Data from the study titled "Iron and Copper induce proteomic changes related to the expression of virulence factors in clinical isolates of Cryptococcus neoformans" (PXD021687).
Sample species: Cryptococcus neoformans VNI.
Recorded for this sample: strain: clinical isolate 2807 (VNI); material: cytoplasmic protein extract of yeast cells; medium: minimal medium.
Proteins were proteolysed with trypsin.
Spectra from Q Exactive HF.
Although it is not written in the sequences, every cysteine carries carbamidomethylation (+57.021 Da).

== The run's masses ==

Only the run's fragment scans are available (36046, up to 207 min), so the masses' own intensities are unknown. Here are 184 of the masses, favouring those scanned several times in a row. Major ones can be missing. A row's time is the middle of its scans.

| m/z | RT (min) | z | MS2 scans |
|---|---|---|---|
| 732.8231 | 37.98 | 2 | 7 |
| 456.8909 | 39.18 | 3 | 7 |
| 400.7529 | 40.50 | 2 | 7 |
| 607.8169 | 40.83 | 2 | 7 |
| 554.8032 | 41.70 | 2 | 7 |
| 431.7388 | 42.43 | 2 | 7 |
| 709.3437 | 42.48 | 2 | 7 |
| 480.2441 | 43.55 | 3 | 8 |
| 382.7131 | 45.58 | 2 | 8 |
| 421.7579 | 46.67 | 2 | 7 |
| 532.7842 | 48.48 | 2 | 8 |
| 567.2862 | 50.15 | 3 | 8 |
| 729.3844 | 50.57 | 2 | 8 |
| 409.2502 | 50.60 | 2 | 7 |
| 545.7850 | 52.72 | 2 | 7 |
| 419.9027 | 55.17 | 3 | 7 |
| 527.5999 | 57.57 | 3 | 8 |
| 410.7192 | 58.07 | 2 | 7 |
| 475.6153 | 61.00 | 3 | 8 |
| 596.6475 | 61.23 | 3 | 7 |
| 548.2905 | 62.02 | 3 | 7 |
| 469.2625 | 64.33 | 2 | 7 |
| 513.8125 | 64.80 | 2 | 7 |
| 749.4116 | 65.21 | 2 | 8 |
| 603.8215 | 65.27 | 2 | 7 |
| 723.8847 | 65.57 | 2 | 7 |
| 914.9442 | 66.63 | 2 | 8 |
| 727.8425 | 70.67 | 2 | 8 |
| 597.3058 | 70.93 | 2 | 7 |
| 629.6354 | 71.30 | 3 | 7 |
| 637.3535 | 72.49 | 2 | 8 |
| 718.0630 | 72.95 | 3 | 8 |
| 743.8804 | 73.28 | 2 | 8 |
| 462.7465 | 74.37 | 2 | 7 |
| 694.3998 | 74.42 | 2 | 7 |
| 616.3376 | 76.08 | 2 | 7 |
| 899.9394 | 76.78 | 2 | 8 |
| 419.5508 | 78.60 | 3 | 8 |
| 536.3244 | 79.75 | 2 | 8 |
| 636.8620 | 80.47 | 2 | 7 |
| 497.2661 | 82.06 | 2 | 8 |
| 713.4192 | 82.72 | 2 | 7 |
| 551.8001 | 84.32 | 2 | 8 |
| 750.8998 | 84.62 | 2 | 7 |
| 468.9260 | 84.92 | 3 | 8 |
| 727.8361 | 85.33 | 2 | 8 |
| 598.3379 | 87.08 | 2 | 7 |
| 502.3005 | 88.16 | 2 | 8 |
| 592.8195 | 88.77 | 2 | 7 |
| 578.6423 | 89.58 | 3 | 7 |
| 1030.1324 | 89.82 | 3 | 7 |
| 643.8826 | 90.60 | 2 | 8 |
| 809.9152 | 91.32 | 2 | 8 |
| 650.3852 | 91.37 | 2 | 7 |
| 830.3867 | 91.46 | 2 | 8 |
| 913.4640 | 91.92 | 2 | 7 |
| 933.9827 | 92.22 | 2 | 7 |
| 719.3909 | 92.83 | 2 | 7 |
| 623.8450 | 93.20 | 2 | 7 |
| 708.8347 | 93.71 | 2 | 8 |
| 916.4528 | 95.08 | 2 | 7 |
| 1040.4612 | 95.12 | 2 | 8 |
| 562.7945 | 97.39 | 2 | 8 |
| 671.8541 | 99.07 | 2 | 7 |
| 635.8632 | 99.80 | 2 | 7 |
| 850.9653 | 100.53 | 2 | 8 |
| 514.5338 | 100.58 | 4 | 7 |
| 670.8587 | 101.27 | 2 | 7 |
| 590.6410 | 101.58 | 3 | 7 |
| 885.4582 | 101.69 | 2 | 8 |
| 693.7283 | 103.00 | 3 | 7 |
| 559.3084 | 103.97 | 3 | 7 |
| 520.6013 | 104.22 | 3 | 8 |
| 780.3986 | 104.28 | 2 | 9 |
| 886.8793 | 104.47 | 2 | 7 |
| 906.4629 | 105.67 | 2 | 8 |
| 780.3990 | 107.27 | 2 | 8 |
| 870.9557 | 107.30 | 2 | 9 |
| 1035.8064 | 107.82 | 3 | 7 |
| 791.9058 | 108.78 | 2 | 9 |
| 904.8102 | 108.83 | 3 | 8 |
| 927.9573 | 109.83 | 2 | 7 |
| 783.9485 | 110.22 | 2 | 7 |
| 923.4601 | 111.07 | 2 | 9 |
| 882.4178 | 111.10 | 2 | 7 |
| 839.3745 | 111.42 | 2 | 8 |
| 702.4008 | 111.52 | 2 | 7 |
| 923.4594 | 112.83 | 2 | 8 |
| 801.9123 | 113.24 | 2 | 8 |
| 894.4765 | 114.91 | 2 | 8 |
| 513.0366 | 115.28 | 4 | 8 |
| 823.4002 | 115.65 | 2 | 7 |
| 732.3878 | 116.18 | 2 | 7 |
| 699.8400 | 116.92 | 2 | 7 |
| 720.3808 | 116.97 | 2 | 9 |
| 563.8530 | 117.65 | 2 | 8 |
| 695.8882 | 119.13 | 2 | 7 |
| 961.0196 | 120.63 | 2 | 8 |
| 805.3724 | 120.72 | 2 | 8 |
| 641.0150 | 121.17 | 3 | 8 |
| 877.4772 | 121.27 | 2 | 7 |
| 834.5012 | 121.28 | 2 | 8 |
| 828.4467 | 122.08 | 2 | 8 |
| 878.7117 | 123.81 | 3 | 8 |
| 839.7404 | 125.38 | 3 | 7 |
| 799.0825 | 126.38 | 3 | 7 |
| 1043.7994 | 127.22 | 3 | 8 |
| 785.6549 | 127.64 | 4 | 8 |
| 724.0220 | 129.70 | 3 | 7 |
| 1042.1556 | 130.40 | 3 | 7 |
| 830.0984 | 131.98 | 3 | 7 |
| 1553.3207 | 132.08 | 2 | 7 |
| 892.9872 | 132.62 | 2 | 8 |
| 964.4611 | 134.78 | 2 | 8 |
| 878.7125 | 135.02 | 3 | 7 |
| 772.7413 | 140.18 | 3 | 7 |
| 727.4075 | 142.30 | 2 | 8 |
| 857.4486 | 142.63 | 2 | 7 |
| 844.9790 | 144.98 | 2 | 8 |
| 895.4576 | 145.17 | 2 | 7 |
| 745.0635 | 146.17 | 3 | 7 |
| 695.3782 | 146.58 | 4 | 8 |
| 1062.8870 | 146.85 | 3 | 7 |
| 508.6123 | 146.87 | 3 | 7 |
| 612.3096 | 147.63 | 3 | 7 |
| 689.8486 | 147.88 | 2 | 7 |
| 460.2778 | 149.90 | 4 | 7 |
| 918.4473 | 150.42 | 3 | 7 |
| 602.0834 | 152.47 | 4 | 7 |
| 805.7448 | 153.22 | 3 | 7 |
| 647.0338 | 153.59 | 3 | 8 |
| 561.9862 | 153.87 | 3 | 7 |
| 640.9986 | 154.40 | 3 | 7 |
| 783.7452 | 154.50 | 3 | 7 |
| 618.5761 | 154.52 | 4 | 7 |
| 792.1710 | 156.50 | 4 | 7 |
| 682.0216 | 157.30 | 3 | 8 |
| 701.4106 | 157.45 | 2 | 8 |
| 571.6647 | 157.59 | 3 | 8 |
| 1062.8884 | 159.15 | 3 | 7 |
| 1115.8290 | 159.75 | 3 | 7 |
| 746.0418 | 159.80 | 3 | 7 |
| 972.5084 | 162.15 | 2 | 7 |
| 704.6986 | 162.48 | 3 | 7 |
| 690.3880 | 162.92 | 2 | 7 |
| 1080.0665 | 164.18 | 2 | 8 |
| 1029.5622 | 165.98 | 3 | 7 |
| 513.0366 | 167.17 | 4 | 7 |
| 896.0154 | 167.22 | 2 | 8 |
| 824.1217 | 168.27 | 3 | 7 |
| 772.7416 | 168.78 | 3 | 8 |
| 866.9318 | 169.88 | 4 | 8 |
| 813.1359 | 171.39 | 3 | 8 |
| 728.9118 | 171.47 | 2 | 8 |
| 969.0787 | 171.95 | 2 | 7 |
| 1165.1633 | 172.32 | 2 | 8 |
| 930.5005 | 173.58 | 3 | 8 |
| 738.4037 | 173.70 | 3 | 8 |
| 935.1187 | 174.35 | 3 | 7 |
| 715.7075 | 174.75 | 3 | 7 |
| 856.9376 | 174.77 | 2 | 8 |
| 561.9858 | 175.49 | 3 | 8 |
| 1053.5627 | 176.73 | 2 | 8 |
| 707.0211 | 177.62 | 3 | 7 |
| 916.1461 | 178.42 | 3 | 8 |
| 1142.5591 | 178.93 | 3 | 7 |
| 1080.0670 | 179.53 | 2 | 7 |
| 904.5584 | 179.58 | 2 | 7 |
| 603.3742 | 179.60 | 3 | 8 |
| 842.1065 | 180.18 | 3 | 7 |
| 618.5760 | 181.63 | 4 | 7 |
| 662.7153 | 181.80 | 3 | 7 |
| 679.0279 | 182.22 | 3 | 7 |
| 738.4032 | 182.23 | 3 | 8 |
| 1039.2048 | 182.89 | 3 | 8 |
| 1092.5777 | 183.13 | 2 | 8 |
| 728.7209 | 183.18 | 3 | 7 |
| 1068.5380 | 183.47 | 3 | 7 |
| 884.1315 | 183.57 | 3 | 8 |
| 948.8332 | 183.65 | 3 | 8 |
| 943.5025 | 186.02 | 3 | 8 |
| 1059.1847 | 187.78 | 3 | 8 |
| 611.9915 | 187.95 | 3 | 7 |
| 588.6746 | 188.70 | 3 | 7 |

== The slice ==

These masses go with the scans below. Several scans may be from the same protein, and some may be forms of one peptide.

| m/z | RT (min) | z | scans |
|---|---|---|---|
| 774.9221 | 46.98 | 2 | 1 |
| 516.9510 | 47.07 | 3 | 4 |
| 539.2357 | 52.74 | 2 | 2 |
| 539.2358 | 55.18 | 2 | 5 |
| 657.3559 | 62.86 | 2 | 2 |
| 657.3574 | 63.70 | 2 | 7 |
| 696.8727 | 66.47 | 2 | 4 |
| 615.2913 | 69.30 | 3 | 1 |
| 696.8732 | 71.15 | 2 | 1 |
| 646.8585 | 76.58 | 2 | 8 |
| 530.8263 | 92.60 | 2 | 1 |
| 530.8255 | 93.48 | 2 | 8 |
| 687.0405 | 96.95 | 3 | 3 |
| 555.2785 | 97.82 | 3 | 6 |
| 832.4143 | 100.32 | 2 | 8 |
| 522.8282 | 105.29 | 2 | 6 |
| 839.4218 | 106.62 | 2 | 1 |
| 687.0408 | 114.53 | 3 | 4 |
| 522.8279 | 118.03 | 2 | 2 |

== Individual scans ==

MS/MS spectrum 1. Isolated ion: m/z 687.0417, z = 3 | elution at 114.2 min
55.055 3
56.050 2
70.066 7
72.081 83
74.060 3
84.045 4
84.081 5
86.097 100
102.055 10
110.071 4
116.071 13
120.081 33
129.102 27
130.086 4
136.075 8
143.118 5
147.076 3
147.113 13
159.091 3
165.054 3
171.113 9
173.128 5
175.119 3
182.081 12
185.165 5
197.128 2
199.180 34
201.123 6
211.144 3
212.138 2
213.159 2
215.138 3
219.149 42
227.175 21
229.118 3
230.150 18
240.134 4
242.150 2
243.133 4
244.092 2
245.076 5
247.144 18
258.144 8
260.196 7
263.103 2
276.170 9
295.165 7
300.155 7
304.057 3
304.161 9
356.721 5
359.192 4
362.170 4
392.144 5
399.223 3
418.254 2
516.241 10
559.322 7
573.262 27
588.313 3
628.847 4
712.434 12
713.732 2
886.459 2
Peak annotations:
86.10,L/I immonium
72.08,V immonium
199.18,a2
120.08,F immonium
573.26,y5
227.18,b2
230.15,int(KT)
516.24,y4
102.06,E immonium
171.11,int(AV)
304.16,y2
258.14,int(GVT)
70.07,P immonium
201.12,int(VT)
84.08,K-NH3 immonium
173.13,int(VT-CO)
185.17,int(VI-CO)
143.12,int(AV-CO)
392.14,int(FED)
245.08,int(ED)
628.85,b12-H2O^2
84.05,E-H2O immonium
240.13,int(GVT-H2O)
175.12,y1
74.06,T immonium
212.14,int(KT-H2O)
886.46,y8
213.16,int(VI)
Candidate: IIFEDKTAVGVTVIGPDER [highly likely, 90%]

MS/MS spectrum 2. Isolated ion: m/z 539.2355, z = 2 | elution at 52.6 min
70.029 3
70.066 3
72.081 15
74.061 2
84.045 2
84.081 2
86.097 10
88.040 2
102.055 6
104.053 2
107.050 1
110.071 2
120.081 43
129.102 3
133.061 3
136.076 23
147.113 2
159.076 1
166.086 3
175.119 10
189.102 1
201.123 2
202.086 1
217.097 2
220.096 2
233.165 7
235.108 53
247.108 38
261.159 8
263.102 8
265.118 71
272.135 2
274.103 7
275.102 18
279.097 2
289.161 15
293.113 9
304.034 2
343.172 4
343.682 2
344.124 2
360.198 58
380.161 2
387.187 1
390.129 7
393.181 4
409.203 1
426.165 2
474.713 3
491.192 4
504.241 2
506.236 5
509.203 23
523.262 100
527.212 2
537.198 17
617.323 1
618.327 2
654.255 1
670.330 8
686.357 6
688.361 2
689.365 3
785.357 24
Peak annotations:
523.26,y4
265.12,a2
360.20,y3
235.11,int(YA)
120.08,F immonium
785.36,y6
136.08,Y immonium
275.10,b2-H2O
537.20,b4-H2O
289.16,y2
175.12,y1
293.11,b2
670.33,y5
263.10,int(DF)
390.13,b3-H2O
102.06,a1
506.24,y4-NH3
343.17,y3-NH3
393.18,y6^2
474.71,y7^2
84.05,E-H2O immonium
426.17,int(YDF)
272.14,y2-NH3
88.04,D immonium
279.10,int(YD)
Candidate: EYDFYANR [almost certain, 99%]

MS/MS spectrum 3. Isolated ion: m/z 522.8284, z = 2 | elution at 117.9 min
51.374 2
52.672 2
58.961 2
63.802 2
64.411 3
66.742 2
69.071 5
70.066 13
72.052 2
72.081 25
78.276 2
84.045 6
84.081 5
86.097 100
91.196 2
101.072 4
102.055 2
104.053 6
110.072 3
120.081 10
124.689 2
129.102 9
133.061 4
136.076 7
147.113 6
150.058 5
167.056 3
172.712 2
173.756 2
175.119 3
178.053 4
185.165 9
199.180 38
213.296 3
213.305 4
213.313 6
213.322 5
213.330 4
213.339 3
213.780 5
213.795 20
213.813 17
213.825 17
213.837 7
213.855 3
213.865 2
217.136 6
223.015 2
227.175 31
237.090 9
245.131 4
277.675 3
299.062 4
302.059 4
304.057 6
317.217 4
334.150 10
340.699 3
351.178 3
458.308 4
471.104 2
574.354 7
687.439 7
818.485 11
Peak annotations:
86.10,L/I immonium
199.18,a2
227.18,b2
818.49,y8
129.10,y1-H2O
574.35,y6
687.44,y7
104.05,M immonium
147.11,y1
217.14,int(LM-CO)
84.08,K-NH3 immonium
245.13,int(LM)
317.22,y3
Candidate: ILMLSGIGIK [almost certain, 99%]

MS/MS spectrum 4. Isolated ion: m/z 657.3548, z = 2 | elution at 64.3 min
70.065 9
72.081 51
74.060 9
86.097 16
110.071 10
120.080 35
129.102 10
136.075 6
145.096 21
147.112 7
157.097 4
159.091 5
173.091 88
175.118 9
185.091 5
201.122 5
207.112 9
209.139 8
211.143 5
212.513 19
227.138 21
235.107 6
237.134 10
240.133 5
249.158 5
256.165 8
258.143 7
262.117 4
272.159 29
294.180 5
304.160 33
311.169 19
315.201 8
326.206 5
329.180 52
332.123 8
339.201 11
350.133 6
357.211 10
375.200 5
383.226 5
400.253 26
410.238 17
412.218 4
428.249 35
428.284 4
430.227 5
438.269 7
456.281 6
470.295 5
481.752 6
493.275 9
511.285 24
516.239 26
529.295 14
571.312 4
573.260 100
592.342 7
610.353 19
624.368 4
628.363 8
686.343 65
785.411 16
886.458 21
Compared with scan 1, the neutral mass is about 745.41 Da lighter. The peaks in common include scan 1's y1, y2, y4, y5 and y8.
Peak annotations:
573.26,y5
173.09,b2
686.34,y6
329.18,b4
72.08,V immonium
428.25,b5
304.16,y2
272.16,b3
400.25,a5
516.24,y4
511.29,b6-H2O
886.46,y8
145.10,a2
610.35,b7-H2O
311.17,b4-H2O
410.24,b5-H2O
785.41,y7
86.10,L/I immonium
529.30,b6
357.21,int(VGVT)
129.10,int(VG-CO)
70.07,P immonium
74.06,a1
175.12,y1
256.17,int(VGV)
628.36,b7
258.14,int(GVT)
240.13,int(GVT-H2O)
201.12,int(VT)
571.31,y11^2
157.10,int(VG)
Candidate: TAVGVTVIGPDER [almost certain, 99%]

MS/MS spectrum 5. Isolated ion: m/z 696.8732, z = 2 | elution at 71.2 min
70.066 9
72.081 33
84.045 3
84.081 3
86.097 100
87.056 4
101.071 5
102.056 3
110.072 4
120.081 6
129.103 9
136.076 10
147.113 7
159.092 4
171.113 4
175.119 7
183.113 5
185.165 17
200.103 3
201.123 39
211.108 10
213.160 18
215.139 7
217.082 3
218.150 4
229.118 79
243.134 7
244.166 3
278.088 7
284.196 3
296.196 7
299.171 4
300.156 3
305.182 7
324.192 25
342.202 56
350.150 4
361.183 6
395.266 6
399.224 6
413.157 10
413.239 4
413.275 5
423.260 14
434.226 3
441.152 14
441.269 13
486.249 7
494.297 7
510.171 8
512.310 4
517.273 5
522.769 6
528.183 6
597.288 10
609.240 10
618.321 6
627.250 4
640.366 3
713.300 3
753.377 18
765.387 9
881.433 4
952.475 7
Peak annotations:
86.10,L/I immonium
229.12,b2
342.20,b3
201.12,a2
72.08,V immonium
324.19,b3-H2O
753.38,y7
213.16,int(VI)
185.17,int(VI-CO)
423.26,b4-H2O
441.27,b4
597.29,y5
211.11,b2-H2O
136.08,Y immonium
129.10,y1-H2O
494.30,b5-H2O
147.11,y1
305.18,y3
952.48,y9
413.28,a4
101.07,Q immonium
517.27,y10-H2O^2
512.31,b5
171.11,int(VA)
881.43,y8
218.15,y2
299.17,int(VAQ)
102.06,a1
284.20,int(IVA)
217.08,int(ES)
200.10,int(AQ)
434.23,y4
84.05,E-H2O immonium
84.08,K-NH3 immonium
640.37,b6
Candidate: EVIVAQGVYESAK [almost certain, 99%]

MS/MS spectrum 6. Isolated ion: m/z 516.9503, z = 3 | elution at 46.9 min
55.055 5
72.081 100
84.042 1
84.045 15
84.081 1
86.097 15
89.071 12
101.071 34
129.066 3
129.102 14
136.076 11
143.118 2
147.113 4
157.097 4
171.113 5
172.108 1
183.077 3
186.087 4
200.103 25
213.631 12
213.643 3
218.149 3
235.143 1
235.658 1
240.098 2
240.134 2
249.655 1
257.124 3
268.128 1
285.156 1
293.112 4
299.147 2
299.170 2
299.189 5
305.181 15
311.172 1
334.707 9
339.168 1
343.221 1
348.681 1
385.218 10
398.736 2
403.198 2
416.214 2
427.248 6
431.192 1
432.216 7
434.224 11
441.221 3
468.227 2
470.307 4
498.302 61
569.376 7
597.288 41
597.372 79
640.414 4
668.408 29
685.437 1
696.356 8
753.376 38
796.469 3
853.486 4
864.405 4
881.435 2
Relative to scan 5, the neutral mass is about 156.10 Da heavier. The peaks in common include that scan's y1, y2, y3, y4, y5, y7 and y8. Moved by the same mass: scan 5's b2 to 385.22 (b3 here), b3 to 498.30 (b4 here), b4 to 597.37 (b5 here), b5 to 668.41 (b6 here), b6 to 796.47 (b7 here).
Peak annotations:
72.08,V immonium
597.37,b5
498.30,b4
597.29,y5
753.38,y7
101.07,Q immonium
668.41,b6
200.10,int(AQ)
305.18,y3
84.05,E-H2O immonium
86.10,L/I immonium
129.10,y1-H2O
434.22,y4
136.08,Y immonium
385.22,b3
334.71,b6^2
696.36,y6
432.22,y8-H2O^2
569.38,a5
427.25,b8^2
299.19,b5^2
171.11,int(VA)
853.49,b8
293.11,int(YE)
470.31,a4
147.11,y1
640.41,a6
157.10,int(GV)
864.41,y8-NH3
186.09,int(QG)
218.15,y2
257.12,int(AQG)
441.22,y8^2
796.47,b7
881.44,y8
468.23,y9-NH3^2
299.17,int(VAQ)
143.12,int(VA-CO)
398.74,b7^2
416.21,y4-H2O
299.15,y5^2
249.66,b4^2
348.68,y6^2
285.16,int(QGV)
172.11,int(AQ-CO)
84.08,K-NH3 immonium
Candidate: REVIVAQGVYESAK [almost certain, 99%]

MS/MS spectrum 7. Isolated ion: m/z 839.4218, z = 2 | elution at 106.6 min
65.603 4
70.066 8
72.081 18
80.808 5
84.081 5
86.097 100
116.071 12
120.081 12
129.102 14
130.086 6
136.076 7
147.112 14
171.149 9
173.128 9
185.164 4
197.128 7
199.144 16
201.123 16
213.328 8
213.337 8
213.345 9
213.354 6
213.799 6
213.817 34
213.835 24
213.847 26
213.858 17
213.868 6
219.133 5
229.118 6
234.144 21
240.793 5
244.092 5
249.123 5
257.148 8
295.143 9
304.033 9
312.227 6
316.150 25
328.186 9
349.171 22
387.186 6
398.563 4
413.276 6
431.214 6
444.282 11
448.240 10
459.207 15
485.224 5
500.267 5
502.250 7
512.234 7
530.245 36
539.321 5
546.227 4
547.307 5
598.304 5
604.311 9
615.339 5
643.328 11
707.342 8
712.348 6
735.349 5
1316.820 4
Peak annotations:
86.10,L/I immonium
530.25,b5
316.15,b3
349.17,y3
234.14,y2
72.08,V immonium
201.12,int(LS)
199.14,int(VV)
459.21,b4
129.10,y1-H2O
147.11,y1
643.33,b6
448.24,y4
328.19,int(LE[+14.0157]A)
171.15,int(VV-CO)
173.13,int(LS-CO)
707.34,y6
257.15,int(LE[+14.0157])
512.23,b5-H2O
502.25,a5
229.12,int(DL)
130.09,y1-NH3
712.35,b7-H2O
431.21,y4-NH3
84.08,K-NH3 immonium
547.31,y5
Candidate: SDLE[+14.0157]ALSIQCVVDSK [highly likely, 90%]

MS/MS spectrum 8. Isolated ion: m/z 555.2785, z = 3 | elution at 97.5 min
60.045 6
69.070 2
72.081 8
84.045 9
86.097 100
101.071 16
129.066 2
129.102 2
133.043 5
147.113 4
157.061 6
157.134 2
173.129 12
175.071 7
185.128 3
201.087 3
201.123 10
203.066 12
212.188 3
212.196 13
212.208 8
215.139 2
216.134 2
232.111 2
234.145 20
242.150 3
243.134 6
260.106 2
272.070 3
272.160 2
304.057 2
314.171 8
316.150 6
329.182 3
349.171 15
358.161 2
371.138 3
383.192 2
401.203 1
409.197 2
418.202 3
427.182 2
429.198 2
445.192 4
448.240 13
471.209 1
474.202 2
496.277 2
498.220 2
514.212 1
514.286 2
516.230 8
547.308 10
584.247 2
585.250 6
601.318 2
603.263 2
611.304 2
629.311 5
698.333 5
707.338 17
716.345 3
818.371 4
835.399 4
Compared with scan 7, this peptide measures about 14.02 Da lighter. Shared peaks include scan 7's b3, y1, y2, y3, y4, y5 and y6. Moved by the same mass: scan 7's b4 to 445.19, b5 to 516.23, b6 to 629.31.
Peak annotations:
86.10,L/I immonium
234.15,y2
707.34,y6
101.07,Q immonium
349.17,y3
448.24,y4
203.07,b2
173.13,int(LS-CO)
201.12,int(LS)
547.31,y5
84.05,E-H2O immonium
516.23,b5
72.08,V immonium
314.17,int(LEA)
175.07,a2
60.05,a1
243.13,int(LE)
316.15,b3
698.33,b7-H2O
629.31,b6
133.04,C(cam) immonium
835.40,y7
818.37,y7-NH3
445.19,b4
147.11,y1
418.20,y7^2
185.13,int(AL)
242.15,int(IQ)
716.35,b7
201.09,int(EA)
329.18,int(SIQ)
601.32,y11-H2O^2
409.20,y7-H2O^2
272.16,int(ALS)
498.22,b5-H2O
611.30,b6-H2O
260.11,int(CV)
427.18,b4-H2O
474.20,int(CVVD)
232.11,int(CV-CO)
129.10,y1-H2O
215.14,int(LE-CO)
358.16,int(DLE)
157.13,int(AL-CO)
429.20,int(DLEA)
216.13,y2-H2O
401.20,int(EALS)
Candidate: SDLEALSIQCVVDSK [almost certain, 99%]

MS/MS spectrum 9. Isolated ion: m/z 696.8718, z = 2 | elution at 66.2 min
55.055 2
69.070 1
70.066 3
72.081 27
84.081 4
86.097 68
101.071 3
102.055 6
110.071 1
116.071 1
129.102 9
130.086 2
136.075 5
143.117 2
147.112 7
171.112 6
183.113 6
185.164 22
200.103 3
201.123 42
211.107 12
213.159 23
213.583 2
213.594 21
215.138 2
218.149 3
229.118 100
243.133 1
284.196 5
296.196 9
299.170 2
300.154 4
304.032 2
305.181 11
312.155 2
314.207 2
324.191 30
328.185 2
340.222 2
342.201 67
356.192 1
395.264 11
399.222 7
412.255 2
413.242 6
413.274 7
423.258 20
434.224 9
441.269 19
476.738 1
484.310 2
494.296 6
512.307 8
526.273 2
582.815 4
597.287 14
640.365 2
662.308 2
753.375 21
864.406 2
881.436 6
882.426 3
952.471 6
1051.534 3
Same precursor as scan 5, but 5 min earlier. The peaks in common include that scan's y1, y2, y3, y4, y5, y7, y8 and y9.
Peak annotations:
229.12,b2
86.10,L/I immonium
342.20,b3
201.12,a2
324.19,b3-H2O
72.08,V immonium
213.16,int(VI)
185.16,int(VI-CO)
753.38,y7
423.26,b4-H2O
441.27,b4
597.29,y5
211.11,b2-H2O
305.18,y3
129.10,y1-H2O
434.22,y4
512.31,b5
147.11,y1
413.27,a4
494.30,b5-H2O
952.47,y9
881.44,y8
171.11,int(VA)
102.06,a1
284.20,int(IVA)
136.08,Y immonium
582.82,y11^2
84.08,K-NH3 immonium
218.15,y2
200.10,int(AQ)
101.07,Q immonium
1051.53,y10
299.17,int(VAQ)
864.41,y8-NH3
143.12,int(VA-CO)
130.09,y1-NH3
484.31,a5
640.37,b6
314.21,a3
526.27,y10^2
412.26,int(IVAQ)
476.74,y9^2
356.19,int(VAQG)
Candidate: EVIVAQGVYESAK [almost certain, 99%]

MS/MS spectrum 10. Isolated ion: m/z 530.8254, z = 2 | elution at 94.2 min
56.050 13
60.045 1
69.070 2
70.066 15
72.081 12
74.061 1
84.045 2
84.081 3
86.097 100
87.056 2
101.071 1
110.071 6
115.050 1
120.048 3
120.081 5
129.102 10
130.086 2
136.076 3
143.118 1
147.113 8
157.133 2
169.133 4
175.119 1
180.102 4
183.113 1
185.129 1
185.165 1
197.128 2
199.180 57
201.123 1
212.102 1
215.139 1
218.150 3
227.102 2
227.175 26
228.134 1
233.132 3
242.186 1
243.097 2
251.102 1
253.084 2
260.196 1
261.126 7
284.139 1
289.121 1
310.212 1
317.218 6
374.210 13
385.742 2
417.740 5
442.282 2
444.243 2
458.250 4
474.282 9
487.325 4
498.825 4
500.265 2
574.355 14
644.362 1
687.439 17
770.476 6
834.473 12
Against scan 3, the neutral mass is about 15.99 Da heavier. The peaks in common include scan 3's b2, y1, y3, y6 and y7. Shifted by that mass: scan 3's y8 to 834.47.
Peak annotations:
86.10,L/I immonium
199.18,a2
227.18,b2
687.44,y7
574.36,y6
374.21,b3
834.47,y8
129.10,y1-H2O
474.28,y9^2
147.11,y1
261.13,int(LM[+15.9949])
770.48,y8-CH4SO
317.22,y3
417.74,y8^2
487.33,y5
498.83,prec-CH4SO^2
233.13,int(LM[+15.9949]-CO)
84.08,K-NH3 immonium
385.74,y8-CH4SO^2
442.28,y9-CH4SO^2
130.09,y1-NH3
201.12,int(LS)
310.21,b3-CH4SO
260.20,y2
183.11,int(LS-H2O)
228.13,int(GIG)
60.05,S immonium
242.19,y2-H2O
Candidate: ILM[+15.9949]LSGIGIK [almost certain, 99%]

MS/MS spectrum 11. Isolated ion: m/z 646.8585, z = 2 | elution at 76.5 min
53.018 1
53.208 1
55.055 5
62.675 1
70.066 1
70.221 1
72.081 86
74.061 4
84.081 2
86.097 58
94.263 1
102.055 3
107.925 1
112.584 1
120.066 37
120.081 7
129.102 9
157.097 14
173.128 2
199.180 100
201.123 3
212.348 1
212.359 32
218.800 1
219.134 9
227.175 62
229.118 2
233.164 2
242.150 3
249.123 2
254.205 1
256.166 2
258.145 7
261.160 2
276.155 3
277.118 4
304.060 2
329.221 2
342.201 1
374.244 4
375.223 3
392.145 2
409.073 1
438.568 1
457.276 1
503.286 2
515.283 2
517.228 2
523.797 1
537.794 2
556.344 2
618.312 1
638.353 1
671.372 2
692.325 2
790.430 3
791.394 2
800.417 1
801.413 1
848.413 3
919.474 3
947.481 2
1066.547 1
Peak annotations:
199.18,a2
72.08,V immonium
227.18,b2
86.10,L/I immonium
120.07,y1
157.10,int(VG)
129.10,int(VG-CO)
219.13,y2
258.15,y3-H2O
120.08,F immonium
74.06,T immonium
277.12,int(FE)
374.24,b3
276.16,y3
790.43,y8
201.12,y2-H2O
919.47,y9
375.22,y4
102.06,y1-H2O
84.08,K-NH3 immonium
233.16,int(IF-CO)
249.12,int(FE-CO)
537.79,b10^2
503.29,b4
256.17,int(VGV)
261.16,int(IF)
392.15,int(FED)
1066.55,y10
618.31,b5
Candidate: IIFEDKTAVGVT [almost certain, 99%]

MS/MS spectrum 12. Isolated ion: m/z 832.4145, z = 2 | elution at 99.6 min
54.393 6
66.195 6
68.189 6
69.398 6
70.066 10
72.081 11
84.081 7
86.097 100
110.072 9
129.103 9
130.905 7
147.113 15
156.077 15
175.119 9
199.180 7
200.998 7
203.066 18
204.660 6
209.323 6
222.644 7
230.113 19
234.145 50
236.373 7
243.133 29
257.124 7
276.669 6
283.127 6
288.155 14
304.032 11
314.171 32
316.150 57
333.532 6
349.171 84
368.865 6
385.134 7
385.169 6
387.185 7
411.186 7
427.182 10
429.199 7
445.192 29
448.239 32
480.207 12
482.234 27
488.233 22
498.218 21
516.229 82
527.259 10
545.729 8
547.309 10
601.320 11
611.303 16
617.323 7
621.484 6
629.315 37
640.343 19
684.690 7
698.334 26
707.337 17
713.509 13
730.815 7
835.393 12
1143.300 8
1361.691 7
The same neutral mass as scan 8, at another charge, but 2 min later. Recurring here: scan 8's b6, y1, y2, y3, y4, y5, y6 and y7.
Peak annotations:
86.10,L/I immonium
349.17,y3
516.23,b5
316.15,b3
234.15,y2
629.32,b6
314.17,int(LEA)
448.24,y4
445.19,b4
243.13,int(LE)
698.33,b7-H2O
488.23,a5
498.22,b5-H2O
203.07,b2
707.34,y6
611.30,b6-H2O
147.11,y1
288.16,a3
835.39,y7
601.32,y11-H2O^2
72.08,V immonium
427.18,b4-H2O
547.31,y5
129.10,y1-H2O
429.20,int(DLEA)
84.08,K-NH3 immonium
Candidate: SDLEALSIQCVVDSK [almost certain, 99%]

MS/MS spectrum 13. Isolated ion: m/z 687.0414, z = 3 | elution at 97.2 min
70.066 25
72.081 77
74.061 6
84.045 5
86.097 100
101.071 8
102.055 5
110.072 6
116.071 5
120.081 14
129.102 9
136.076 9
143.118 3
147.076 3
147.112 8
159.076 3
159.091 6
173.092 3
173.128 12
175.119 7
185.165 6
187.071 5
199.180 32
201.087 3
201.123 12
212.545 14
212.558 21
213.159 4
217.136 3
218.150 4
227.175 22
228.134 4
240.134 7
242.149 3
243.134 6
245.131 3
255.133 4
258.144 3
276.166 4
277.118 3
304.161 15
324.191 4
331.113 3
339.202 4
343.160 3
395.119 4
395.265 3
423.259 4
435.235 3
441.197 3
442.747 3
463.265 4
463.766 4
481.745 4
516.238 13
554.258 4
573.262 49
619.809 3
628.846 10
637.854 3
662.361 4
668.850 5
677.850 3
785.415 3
The same precursor as scan 1, but 17 min earlier. Shared peaks include scan 1's b2, y1, y2, y4 and y5.
Peak annotations:
86.10,L/I immonium
72.08,V immonium
573.26,y5
199.18,a2
70.07,P immonium
227.18,b2
304.16,y2
120.08,F immonium
516.24,y4
173.13,int(VT-CO)
201.12,int(VT)
628.85,b12-H2O^2
175.12,y1
240.13,int(GVT-H2O)
74.06,T immonium
185.17,int(VI-CO)
84.05,E-H2O immonium
102.06,E immonium
228.13,int(AVG)
213.16,int(VI)
277.12,int(FE)
173.09,int(TA)
258.14,int(GVT)
785.42,y7
637.85,b12^2
Candidate: IIFEDKTAVGVTVIGPDER [highly likely, 90%]

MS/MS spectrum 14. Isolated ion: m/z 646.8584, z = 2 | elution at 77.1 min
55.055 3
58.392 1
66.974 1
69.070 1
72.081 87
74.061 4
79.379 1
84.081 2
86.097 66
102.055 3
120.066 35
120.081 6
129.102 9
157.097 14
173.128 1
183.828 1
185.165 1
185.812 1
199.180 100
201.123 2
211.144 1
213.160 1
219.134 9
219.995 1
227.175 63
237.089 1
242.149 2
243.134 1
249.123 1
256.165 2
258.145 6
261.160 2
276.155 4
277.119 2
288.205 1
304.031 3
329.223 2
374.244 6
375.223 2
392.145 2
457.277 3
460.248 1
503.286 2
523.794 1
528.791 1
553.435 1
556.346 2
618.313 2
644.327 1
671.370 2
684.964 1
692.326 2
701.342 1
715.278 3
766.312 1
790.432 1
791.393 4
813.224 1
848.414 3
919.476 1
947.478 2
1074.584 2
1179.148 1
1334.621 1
The same precursor as scan 11. Recurring here: that scan's b4, b5, y1, y2, y3, y4, y8 and y9.
Peak annotations:
199.18,a2
72.08,V immonium
86.10,L/I immonium
227.18,b2
120.07,y1
157.10,int(VG)
219.13,y2
129.10,int(VG-CO)
120.08,F immonium
374.24,b3
258.15,y3-H2O
74.06,T immonium
276.16,y3
102.06,y1-H2O
392.15,int(FED)
277.12,int(FE)
375.22,y4
256.17,int(VGV)
201.12,y2-H2O
84.08,K-NH3 immonium
503.29,b4
1074.58,b10
261.16,int(IF)
618.31,b5
790.43,y8
919.48,y9
528.79,b10-H2O^2
249.12,int(FE-CO)
Candidate: IIFEDKTAVGVT [almost certain, 99%]

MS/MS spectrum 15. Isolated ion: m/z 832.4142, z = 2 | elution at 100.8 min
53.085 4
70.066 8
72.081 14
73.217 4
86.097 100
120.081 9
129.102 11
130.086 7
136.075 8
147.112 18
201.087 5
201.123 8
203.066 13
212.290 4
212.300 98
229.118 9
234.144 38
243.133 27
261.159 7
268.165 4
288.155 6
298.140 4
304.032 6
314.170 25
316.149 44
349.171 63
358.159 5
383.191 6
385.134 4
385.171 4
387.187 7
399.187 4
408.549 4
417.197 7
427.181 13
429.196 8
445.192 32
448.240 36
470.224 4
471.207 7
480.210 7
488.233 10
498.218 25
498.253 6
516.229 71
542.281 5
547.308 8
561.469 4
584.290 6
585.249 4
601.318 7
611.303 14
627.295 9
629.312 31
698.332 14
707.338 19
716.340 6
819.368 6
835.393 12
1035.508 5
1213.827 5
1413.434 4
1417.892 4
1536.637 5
The same neutral mass as scan 8, in a different charge state, but 3 min later. Shared peaks include that scan's b7, y1, y2, y3, y4, y5, y6 and y7.
Peak annotations:
86.10,L/I immonium
516.23,b5
349.17,y3
316.15,b3
234.14,y2
448.24,y4
445.19,b4
629.31,b6
243.13,int(LE)
498.22,b5-H2O
314.17,int(LEA)
707.34,y6
147.11,y1
72.08,V immonium
611.30,b6-H2O
698.33,b7-H2O
203.07,b2
427.18,b4-H2O
835.39,y7
129.10,y1-H2O
488.23,a5
229.12,int(DL)
547.31,y5
201.12,int(LS)
429.20,int(DLEA)
601.32,y11-H2O^2
130.09,y1-NH3
417.20,a4
716.34,b7
288.16,a3
358.16,int(DLE)
1035.51,y9
201.09,int(EA)
298.14,b3-H2O
Candidate: SDLEALSIQCVVDSK [almost certain, 99%]

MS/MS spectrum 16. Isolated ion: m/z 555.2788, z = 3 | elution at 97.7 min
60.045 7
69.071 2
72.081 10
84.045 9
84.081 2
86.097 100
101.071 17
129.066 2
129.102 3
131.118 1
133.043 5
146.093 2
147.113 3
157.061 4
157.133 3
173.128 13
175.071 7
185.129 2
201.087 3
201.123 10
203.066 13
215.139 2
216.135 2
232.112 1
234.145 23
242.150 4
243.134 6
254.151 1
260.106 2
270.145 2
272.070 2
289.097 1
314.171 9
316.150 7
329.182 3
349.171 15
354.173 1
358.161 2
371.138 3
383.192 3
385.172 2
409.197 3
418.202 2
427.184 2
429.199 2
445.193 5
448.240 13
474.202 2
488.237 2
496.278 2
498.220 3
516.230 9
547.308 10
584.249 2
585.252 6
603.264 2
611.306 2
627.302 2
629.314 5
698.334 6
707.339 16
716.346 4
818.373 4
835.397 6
Same neutral mass as scan 12, at another charge, but 2 min earlier. Shared peaks include that scan's b6, y1, y2, y3, y4, y5, y6 and y7.
Peak annotations:
86.10,L/I immonium
234.15,y2
101.07,Q immonium
707.34,y6
349.17,y3
203.07,b2
173.13,int(LS-CO)
448.24,y4
547.31,y5
72.08,V immonium
201.12,int(LS)
314.17,int(LEA)
516.23,b5
84.05,E-H2O immonium
175.07,a2
316.15,b3
60.05,a1
698.33,b7-H2O
835.40,y7
243.13,int(LE)
445.19,b4
133.04,C(cam) immonium
629.31,b6
242.15,int(IQ)
818.37,y7-NH3
716.35,b7
329.18,int(SIQ)
129.10,y1-H2O
409.20,y7-H2O^2
498.22,b5-H2O
147.11,y1
201.09,int(EA)
157.13,int(AL-CO)
418.20,y7^2
474.20,int(CVVD)
260.11,int(CV)
611.31,b6-H2O
427.18,b4-H2O
215.14,int(LE-CO)
185.13,int(AL)
358.16,int(DLE)
488.24,a5
216.14,y2-H2O
84.08,K-NH3 immonium
429.20,int(DLEA)
289.10,int(QC)
232.11,int(CV-CO)
354.17,y6^2
Candidate: SDLEALSIQCVVDSK [almost certain, 99%]

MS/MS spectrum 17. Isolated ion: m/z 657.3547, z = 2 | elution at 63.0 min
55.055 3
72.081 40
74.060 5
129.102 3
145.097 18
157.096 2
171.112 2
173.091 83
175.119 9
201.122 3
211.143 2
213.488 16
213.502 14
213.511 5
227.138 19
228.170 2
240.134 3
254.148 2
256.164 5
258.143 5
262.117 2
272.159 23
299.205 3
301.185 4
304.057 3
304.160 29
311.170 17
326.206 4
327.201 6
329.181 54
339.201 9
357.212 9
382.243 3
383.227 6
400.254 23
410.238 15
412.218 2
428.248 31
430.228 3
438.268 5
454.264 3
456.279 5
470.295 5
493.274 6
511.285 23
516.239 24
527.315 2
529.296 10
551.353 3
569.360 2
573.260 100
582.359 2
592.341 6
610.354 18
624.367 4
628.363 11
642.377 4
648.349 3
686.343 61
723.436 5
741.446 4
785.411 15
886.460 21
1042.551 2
Same precursor as scan 4. The peaks in common include scan 4's b7, y1, y2, y4, y5, y6, y7 and y8.
Peak annotations:
573.26,y5
173.09,b2
686.34,y6
329.18,b4
72.08,V immonium
428.25,b5
304.16,y2
516.24,y4
400.25,a5
272.16,b3
511.29,b6-H2O
886.46,y8
610.35,b7-H2O
145.10,a2
311.17,b4-H2O
785.41,y7
410.24,b5-H2O
628.36,b7
529.30,b6
357.21,int(VGVT)
175.12,y1
327.20,int(AVGV)
74.06,a1
723.44,b8-H2O
256.16,int(VGV)
258.14,int(GVT)
301.19,a4
741.45,b8
240.13,int(GVT-H2O)
201.12,int(VT)
648.35,prec-H2O^2
129.10,int(VG-CO)
157.10,int(VG)
171.11,int(AV)
254.15,b3-H2O
1042.55,y10
Candidate: TAVGVTVIGPDER [almost certain, 99%]

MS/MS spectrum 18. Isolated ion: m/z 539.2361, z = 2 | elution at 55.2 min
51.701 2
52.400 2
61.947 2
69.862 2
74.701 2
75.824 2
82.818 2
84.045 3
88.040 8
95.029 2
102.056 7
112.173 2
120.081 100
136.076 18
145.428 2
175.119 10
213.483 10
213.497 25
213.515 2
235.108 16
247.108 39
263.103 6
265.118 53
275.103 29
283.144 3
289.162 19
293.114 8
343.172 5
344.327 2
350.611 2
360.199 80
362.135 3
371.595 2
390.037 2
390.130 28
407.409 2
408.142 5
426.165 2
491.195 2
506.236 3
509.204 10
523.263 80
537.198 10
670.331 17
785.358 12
The same precursor as scan 2, but 3 min later. Recurring here: that scan's b2, y1, y2, y3, y4, y5 and y6.
Peak annotations:
120.08,F immonium
360.20,y3
523.26,y4
265.12,a2
275.10,b2-H2O
390.13,b3-H2O
289.16,y2
136.08,Y immonium
670.33,y5
235.11,int(YA)
785.36,y6
537.20,b4-H2O
175.12,y1
88.04,D immonium
293.11,b2
102.06,a1
263.10,int(DF)
408.14,b3
343.17,y3-NH3
506.24,y4-NH3
84.05,E-H2O immonium
426.17,int(YDF)
Candidate: EYDFYANR [almost certain, 99%]

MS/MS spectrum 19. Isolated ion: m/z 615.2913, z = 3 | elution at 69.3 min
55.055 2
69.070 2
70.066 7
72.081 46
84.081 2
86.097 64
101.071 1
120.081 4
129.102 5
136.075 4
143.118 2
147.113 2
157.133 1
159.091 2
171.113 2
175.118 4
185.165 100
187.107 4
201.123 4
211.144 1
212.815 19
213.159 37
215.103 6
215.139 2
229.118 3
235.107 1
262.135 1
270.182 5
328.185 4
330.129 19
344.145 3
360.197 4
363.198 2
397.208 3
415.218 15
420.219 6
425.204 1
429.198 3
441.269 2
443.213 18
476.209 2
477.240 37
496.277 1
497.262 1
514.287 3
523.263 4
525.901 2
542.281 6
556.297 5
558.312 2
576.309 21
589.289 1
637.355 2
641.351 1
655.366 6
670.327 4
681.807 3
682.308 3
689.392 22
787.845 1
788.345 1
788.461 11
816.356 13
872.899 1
Compared with scan 18, this peptide measures about 766.39 Da heavier. Recurring here: that scan's y1, y3, y4 and y5.
Peak annotations:
185.17,a2
86.10,L/I immonium
72.08,V immonium
213.16,b2
816.36,y13^2
70.07,P immonium
270.18,b3
120.08,F immonium
136.08,Y immonium
523.26,y4
360.20,y3
670.33,y5
175.12,y1
682.31,y10^2 13C
681.81,y10^2
143.12,int(IG-CO)
171.11,int(IG)
262.14,y4^2
235.11,int(YA)
788.35,y12^2 13C
872.90,y14^2
787.85,y12^2
Candidate: VIGPDEREYDFYANR [almost certain, 99%]

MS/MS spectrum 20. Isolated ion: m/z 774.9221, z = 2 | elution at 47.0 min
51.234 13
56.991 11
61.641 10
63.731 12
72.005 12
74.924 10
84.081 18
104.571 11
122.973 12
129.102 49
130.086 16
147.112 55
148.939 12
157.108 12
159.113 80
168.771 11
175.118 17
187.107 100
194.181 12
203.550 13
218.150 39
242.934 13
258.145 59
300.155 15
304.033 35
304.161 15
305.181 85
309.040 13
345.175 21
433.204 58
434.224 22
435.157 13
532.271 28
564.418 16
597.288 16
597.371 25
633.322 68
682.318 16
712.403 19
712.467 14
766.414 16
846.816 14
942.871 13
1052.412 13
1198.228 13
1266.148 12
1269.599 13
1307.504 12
The same neutral mass as scan 6, in a different charge state and at about the same time. Shared peaks include scan 6's b5, y1, y2, y3, y4 and y5.
Peak annotations:
305.18,y3
147.11,y1
129.10,y1-H2O
218.15,y2
597.37,b5
434.22,y4
84.08,K-NH3 immonium
766.41,prec-NH3^2
597.29,y5
130.09,y1-NH3
Candidate: REVIVAQGVYESAK [highly likely, 90%]

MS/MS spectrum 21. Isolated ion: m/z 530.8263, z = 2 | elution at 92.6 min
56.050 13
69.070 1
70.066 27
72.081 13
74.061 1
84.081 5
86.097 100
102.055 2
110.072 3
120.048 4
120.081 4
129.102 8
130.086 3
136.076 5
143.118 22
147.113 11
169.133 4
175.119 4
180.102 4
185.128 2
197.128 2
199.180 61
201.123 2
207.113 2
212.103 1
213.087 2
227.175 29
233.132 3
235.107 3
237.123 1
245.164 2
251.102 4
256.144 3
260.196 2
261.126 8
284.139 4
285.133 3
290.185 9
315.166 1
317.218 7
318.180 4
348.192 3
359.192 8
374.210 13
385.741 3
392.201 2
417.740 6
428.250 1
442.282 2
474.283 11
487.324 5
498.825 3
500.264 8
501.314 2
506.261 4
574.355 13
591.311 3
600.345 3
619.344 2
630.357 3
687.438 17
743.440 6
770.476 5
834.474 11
The same precursor as scan 10, but 2 min earlier. The peaks in common include that scan's y2, y3, y5, y6, y7, y8, y8^2 and y9^2.
Peak annotations:
86.10,L/I immonium
199.18,a2
227.18,b2
687.44,y7
574.36,y6
374.21,b3
834.47,y8
147.11,y1
474.28,y9^2
261.13,int(LM[+15.9949])
129.10,y1-H2O
317.22,y3
417.74,y8^2
487.32,y5
770.48,y8-CH4SO
84.08,K-NH3 immonium
498.83,prec-CH4SO^2
130.09,y1-NH3
385.74,y8-CH4SO^2
233.13,int(LM[+15.9949]-CO)
442.28,y9-CH4SO^2
201.12,int(LS)
260.20,y2
315.17,int(SGIG)
Candidate: ILM[+15.9949]LSGIGIK [almost certain, 99%]

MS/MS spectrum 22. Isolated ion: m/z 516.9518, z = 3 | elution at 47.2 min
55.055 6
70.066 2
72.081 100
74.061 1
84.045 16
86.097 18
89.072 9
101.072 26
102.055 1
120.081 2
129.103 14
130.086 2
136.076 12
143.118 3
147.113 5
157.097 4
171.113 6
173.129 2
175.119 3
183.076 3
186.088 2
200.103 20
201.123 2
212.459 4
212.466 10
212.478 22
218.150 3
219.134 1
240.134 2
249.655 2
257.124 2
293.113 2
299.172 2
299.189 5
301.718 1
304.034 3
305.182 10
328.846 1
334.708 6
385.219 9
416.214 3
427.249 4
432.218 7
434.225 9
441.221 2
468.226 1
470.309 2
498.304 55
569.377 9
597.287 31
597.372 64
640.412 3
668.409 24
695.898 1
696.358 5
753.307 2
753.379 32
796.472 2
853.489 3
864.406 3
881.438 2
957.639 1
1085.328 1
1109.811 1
The same neutral mass as scan 20, in a different charge state and at about the same time. The peaks in common include scan 20's b5, y1, y2, y3, y4 and y5.
Peak annotations:
72.08,V immonium
597.37,b5
498.30,b4
753.38,y7
597.29,y5
101.07,Q immonium
668.41,b6
200.10,int(AQ)
86.10,L/I immonium
84.05,E-H2O immonium
129.10,y1-H2O
136.08,Y immonium
305.18,y3
434.23,y4
569.38,a5
385.22,b3
432.22,y8-H2O^2
334.71,b6^2
171.11,int(VA)
147.11,y1
299.19,b5^2
696.36,y6
427.25,b8^2
157.10,int(GV)
416.21,y4-H2O
143.12,int(VA-CO)
218.15,y2
640.41,a6
864.41,y8-NH3
853.49,b8
470.31,a4
881.44,y8
299.17,int(VAQ)
249.66,b4^2
293.11,int(YE)
186.09,int(QG)
257.12,int(AQG)
130.09,y1-NH3
796.47,b7
201.12,y2-NH3
441.22,y8^2
468.23,y9-NH3^2
102.06,E immonium
74.06,y1^2
Candidate: REVIVAQGVYESAK [almost certain, 99%]

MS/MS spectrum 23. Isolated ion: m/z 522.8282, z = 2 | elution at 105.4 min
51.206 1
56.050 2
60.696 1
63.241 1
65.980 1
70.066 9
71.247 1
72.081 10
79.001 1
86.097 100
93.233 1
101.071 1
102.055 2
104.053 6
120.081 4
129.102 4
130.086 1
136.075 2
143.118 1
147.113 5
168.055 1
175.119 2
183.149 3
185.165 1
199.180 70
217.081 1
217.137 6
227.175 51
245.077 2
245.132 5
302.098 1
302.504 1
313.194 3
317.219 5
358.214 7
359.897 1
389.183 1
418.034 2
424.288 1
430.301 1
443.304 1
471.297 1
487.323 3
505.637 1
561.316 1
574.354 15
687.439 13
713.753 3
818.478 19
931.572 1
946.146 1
The same precursor as scan 3, but 13 min earlier. Shared peaks include that scan's b2, y1, y3, y6, y7 and y8.
Peak annotations:
86.10,L/I immonium
199.18,a2
227.18,b2
818.48,y8
574.35,y6
687.44,y7
358.21,b3
217.14,int(LM-CO)
104.05,M immonium
245.13,int(LM)
317.22,y3
147.11,y1
129.10,y1-H2O
487.32,y5
130.09,y1-NH3
443.30,a4
471.30,b4
389.18,int(MLSG)
931.57,y9
430.30,y4
Candidate: ILMLSGIGIK [almost certain, 99%]

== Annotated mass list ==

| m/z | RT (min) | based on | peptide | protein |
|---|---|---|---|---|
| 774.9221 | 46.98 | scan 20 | REVIVAQGVYESAK | Glucose-methanol-choline oxidoreductase (J9VS38) |
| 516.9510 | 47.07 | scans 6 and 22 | REVIVAQGVYESAK | Glucose-methanol-choline oxidoreductase (J9VS38) |
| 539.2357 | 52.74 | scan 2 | EYDFYANR | Glucose-methanol-choline oxidoreductase (J9VS38) |
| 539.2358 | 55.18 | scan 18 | EYDFYANR | Glucose-methanol-choline oxidoreductase (J9VS38) |
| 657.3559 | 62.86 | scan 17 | TAVGVTVIGPDER | Glucose-methanol-choline oxidoreductase (J9VS38) |
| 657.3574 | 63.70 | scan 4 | TAVGVTVIGPDER | Glucose-methanol-choline oxidoreductase (J9VS38) |
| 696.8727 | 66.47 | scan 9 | EVIVAQGVYESAK | Glucose-methanol-choline oxidoreductase (J9VS38) |
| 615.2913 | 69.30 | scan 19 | VIGPDEREYDFYANR | Glucose-methanol-choline oxidoreductase (J9VS38) |
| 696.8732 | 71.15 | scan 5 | EVIVAQGVYESAK | Glucose-methanol-choline oxidoreductase (J9VS38) |
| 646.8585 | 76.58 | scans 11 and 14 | IIFEDKTAVGVT | Glucose-methanol-choline oxidoreductase (J9VS38) |
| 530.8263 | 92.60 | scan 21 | ILM[+15.9949]LSGIGIK | Glucose-methanol-choline oxidoreductase (J9VS38) |
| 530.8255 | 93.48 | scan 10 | ILM[+15.9949]LSGIGIK | Glucose-methanol-choline oxidoreductase (J9VS38) |
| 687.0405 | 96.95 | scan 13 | IIFEDKTAVGVTVIGPDER | Glucose-methanol-choline oxidoreductase (J9VS38) |
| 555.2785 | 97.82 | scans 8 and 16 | SDLEALSIQCVVDSK | Glucose-methanol-choline oxidoreductase (J9VS38) |
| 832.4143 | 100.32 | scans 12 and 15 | SDLEALSIQCVVDSK | Glucose-methanol-choline oxidoreductase (J9VS38) |
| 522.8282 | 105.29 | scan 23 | ILMLSGIGIK | Glucose-methanol-choline oxidoreductase (J9VS38) |
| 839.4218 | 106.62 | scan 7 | SDLE[+14.0157]ALSIQCVVDSK | Glucose-methanol-choline oxidoreductase (J9VS38) |
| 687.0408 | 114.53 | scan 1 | IIFEDKTAVGVTVIGPDER | Glucose-methanol-choline oxidoreductase (J9VS38) |
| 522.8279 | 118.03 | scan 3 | ILMLSGIGIK | Glucose-methanol-choline oxidoreductase (J9VS38) |

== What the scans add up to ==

- Scans 1, 2, 3, 4, 5, 6, 7, 8, 9, 10, 11, 12, 13, 14, 15, 16, 17, 18, 19, 20, 21, 22 and 23: 9 peptides of Glucose-methanol-choline oxidoreductase (CNAG_05258, J9VS38). These scans cover residues 241-305 of its 588 residues.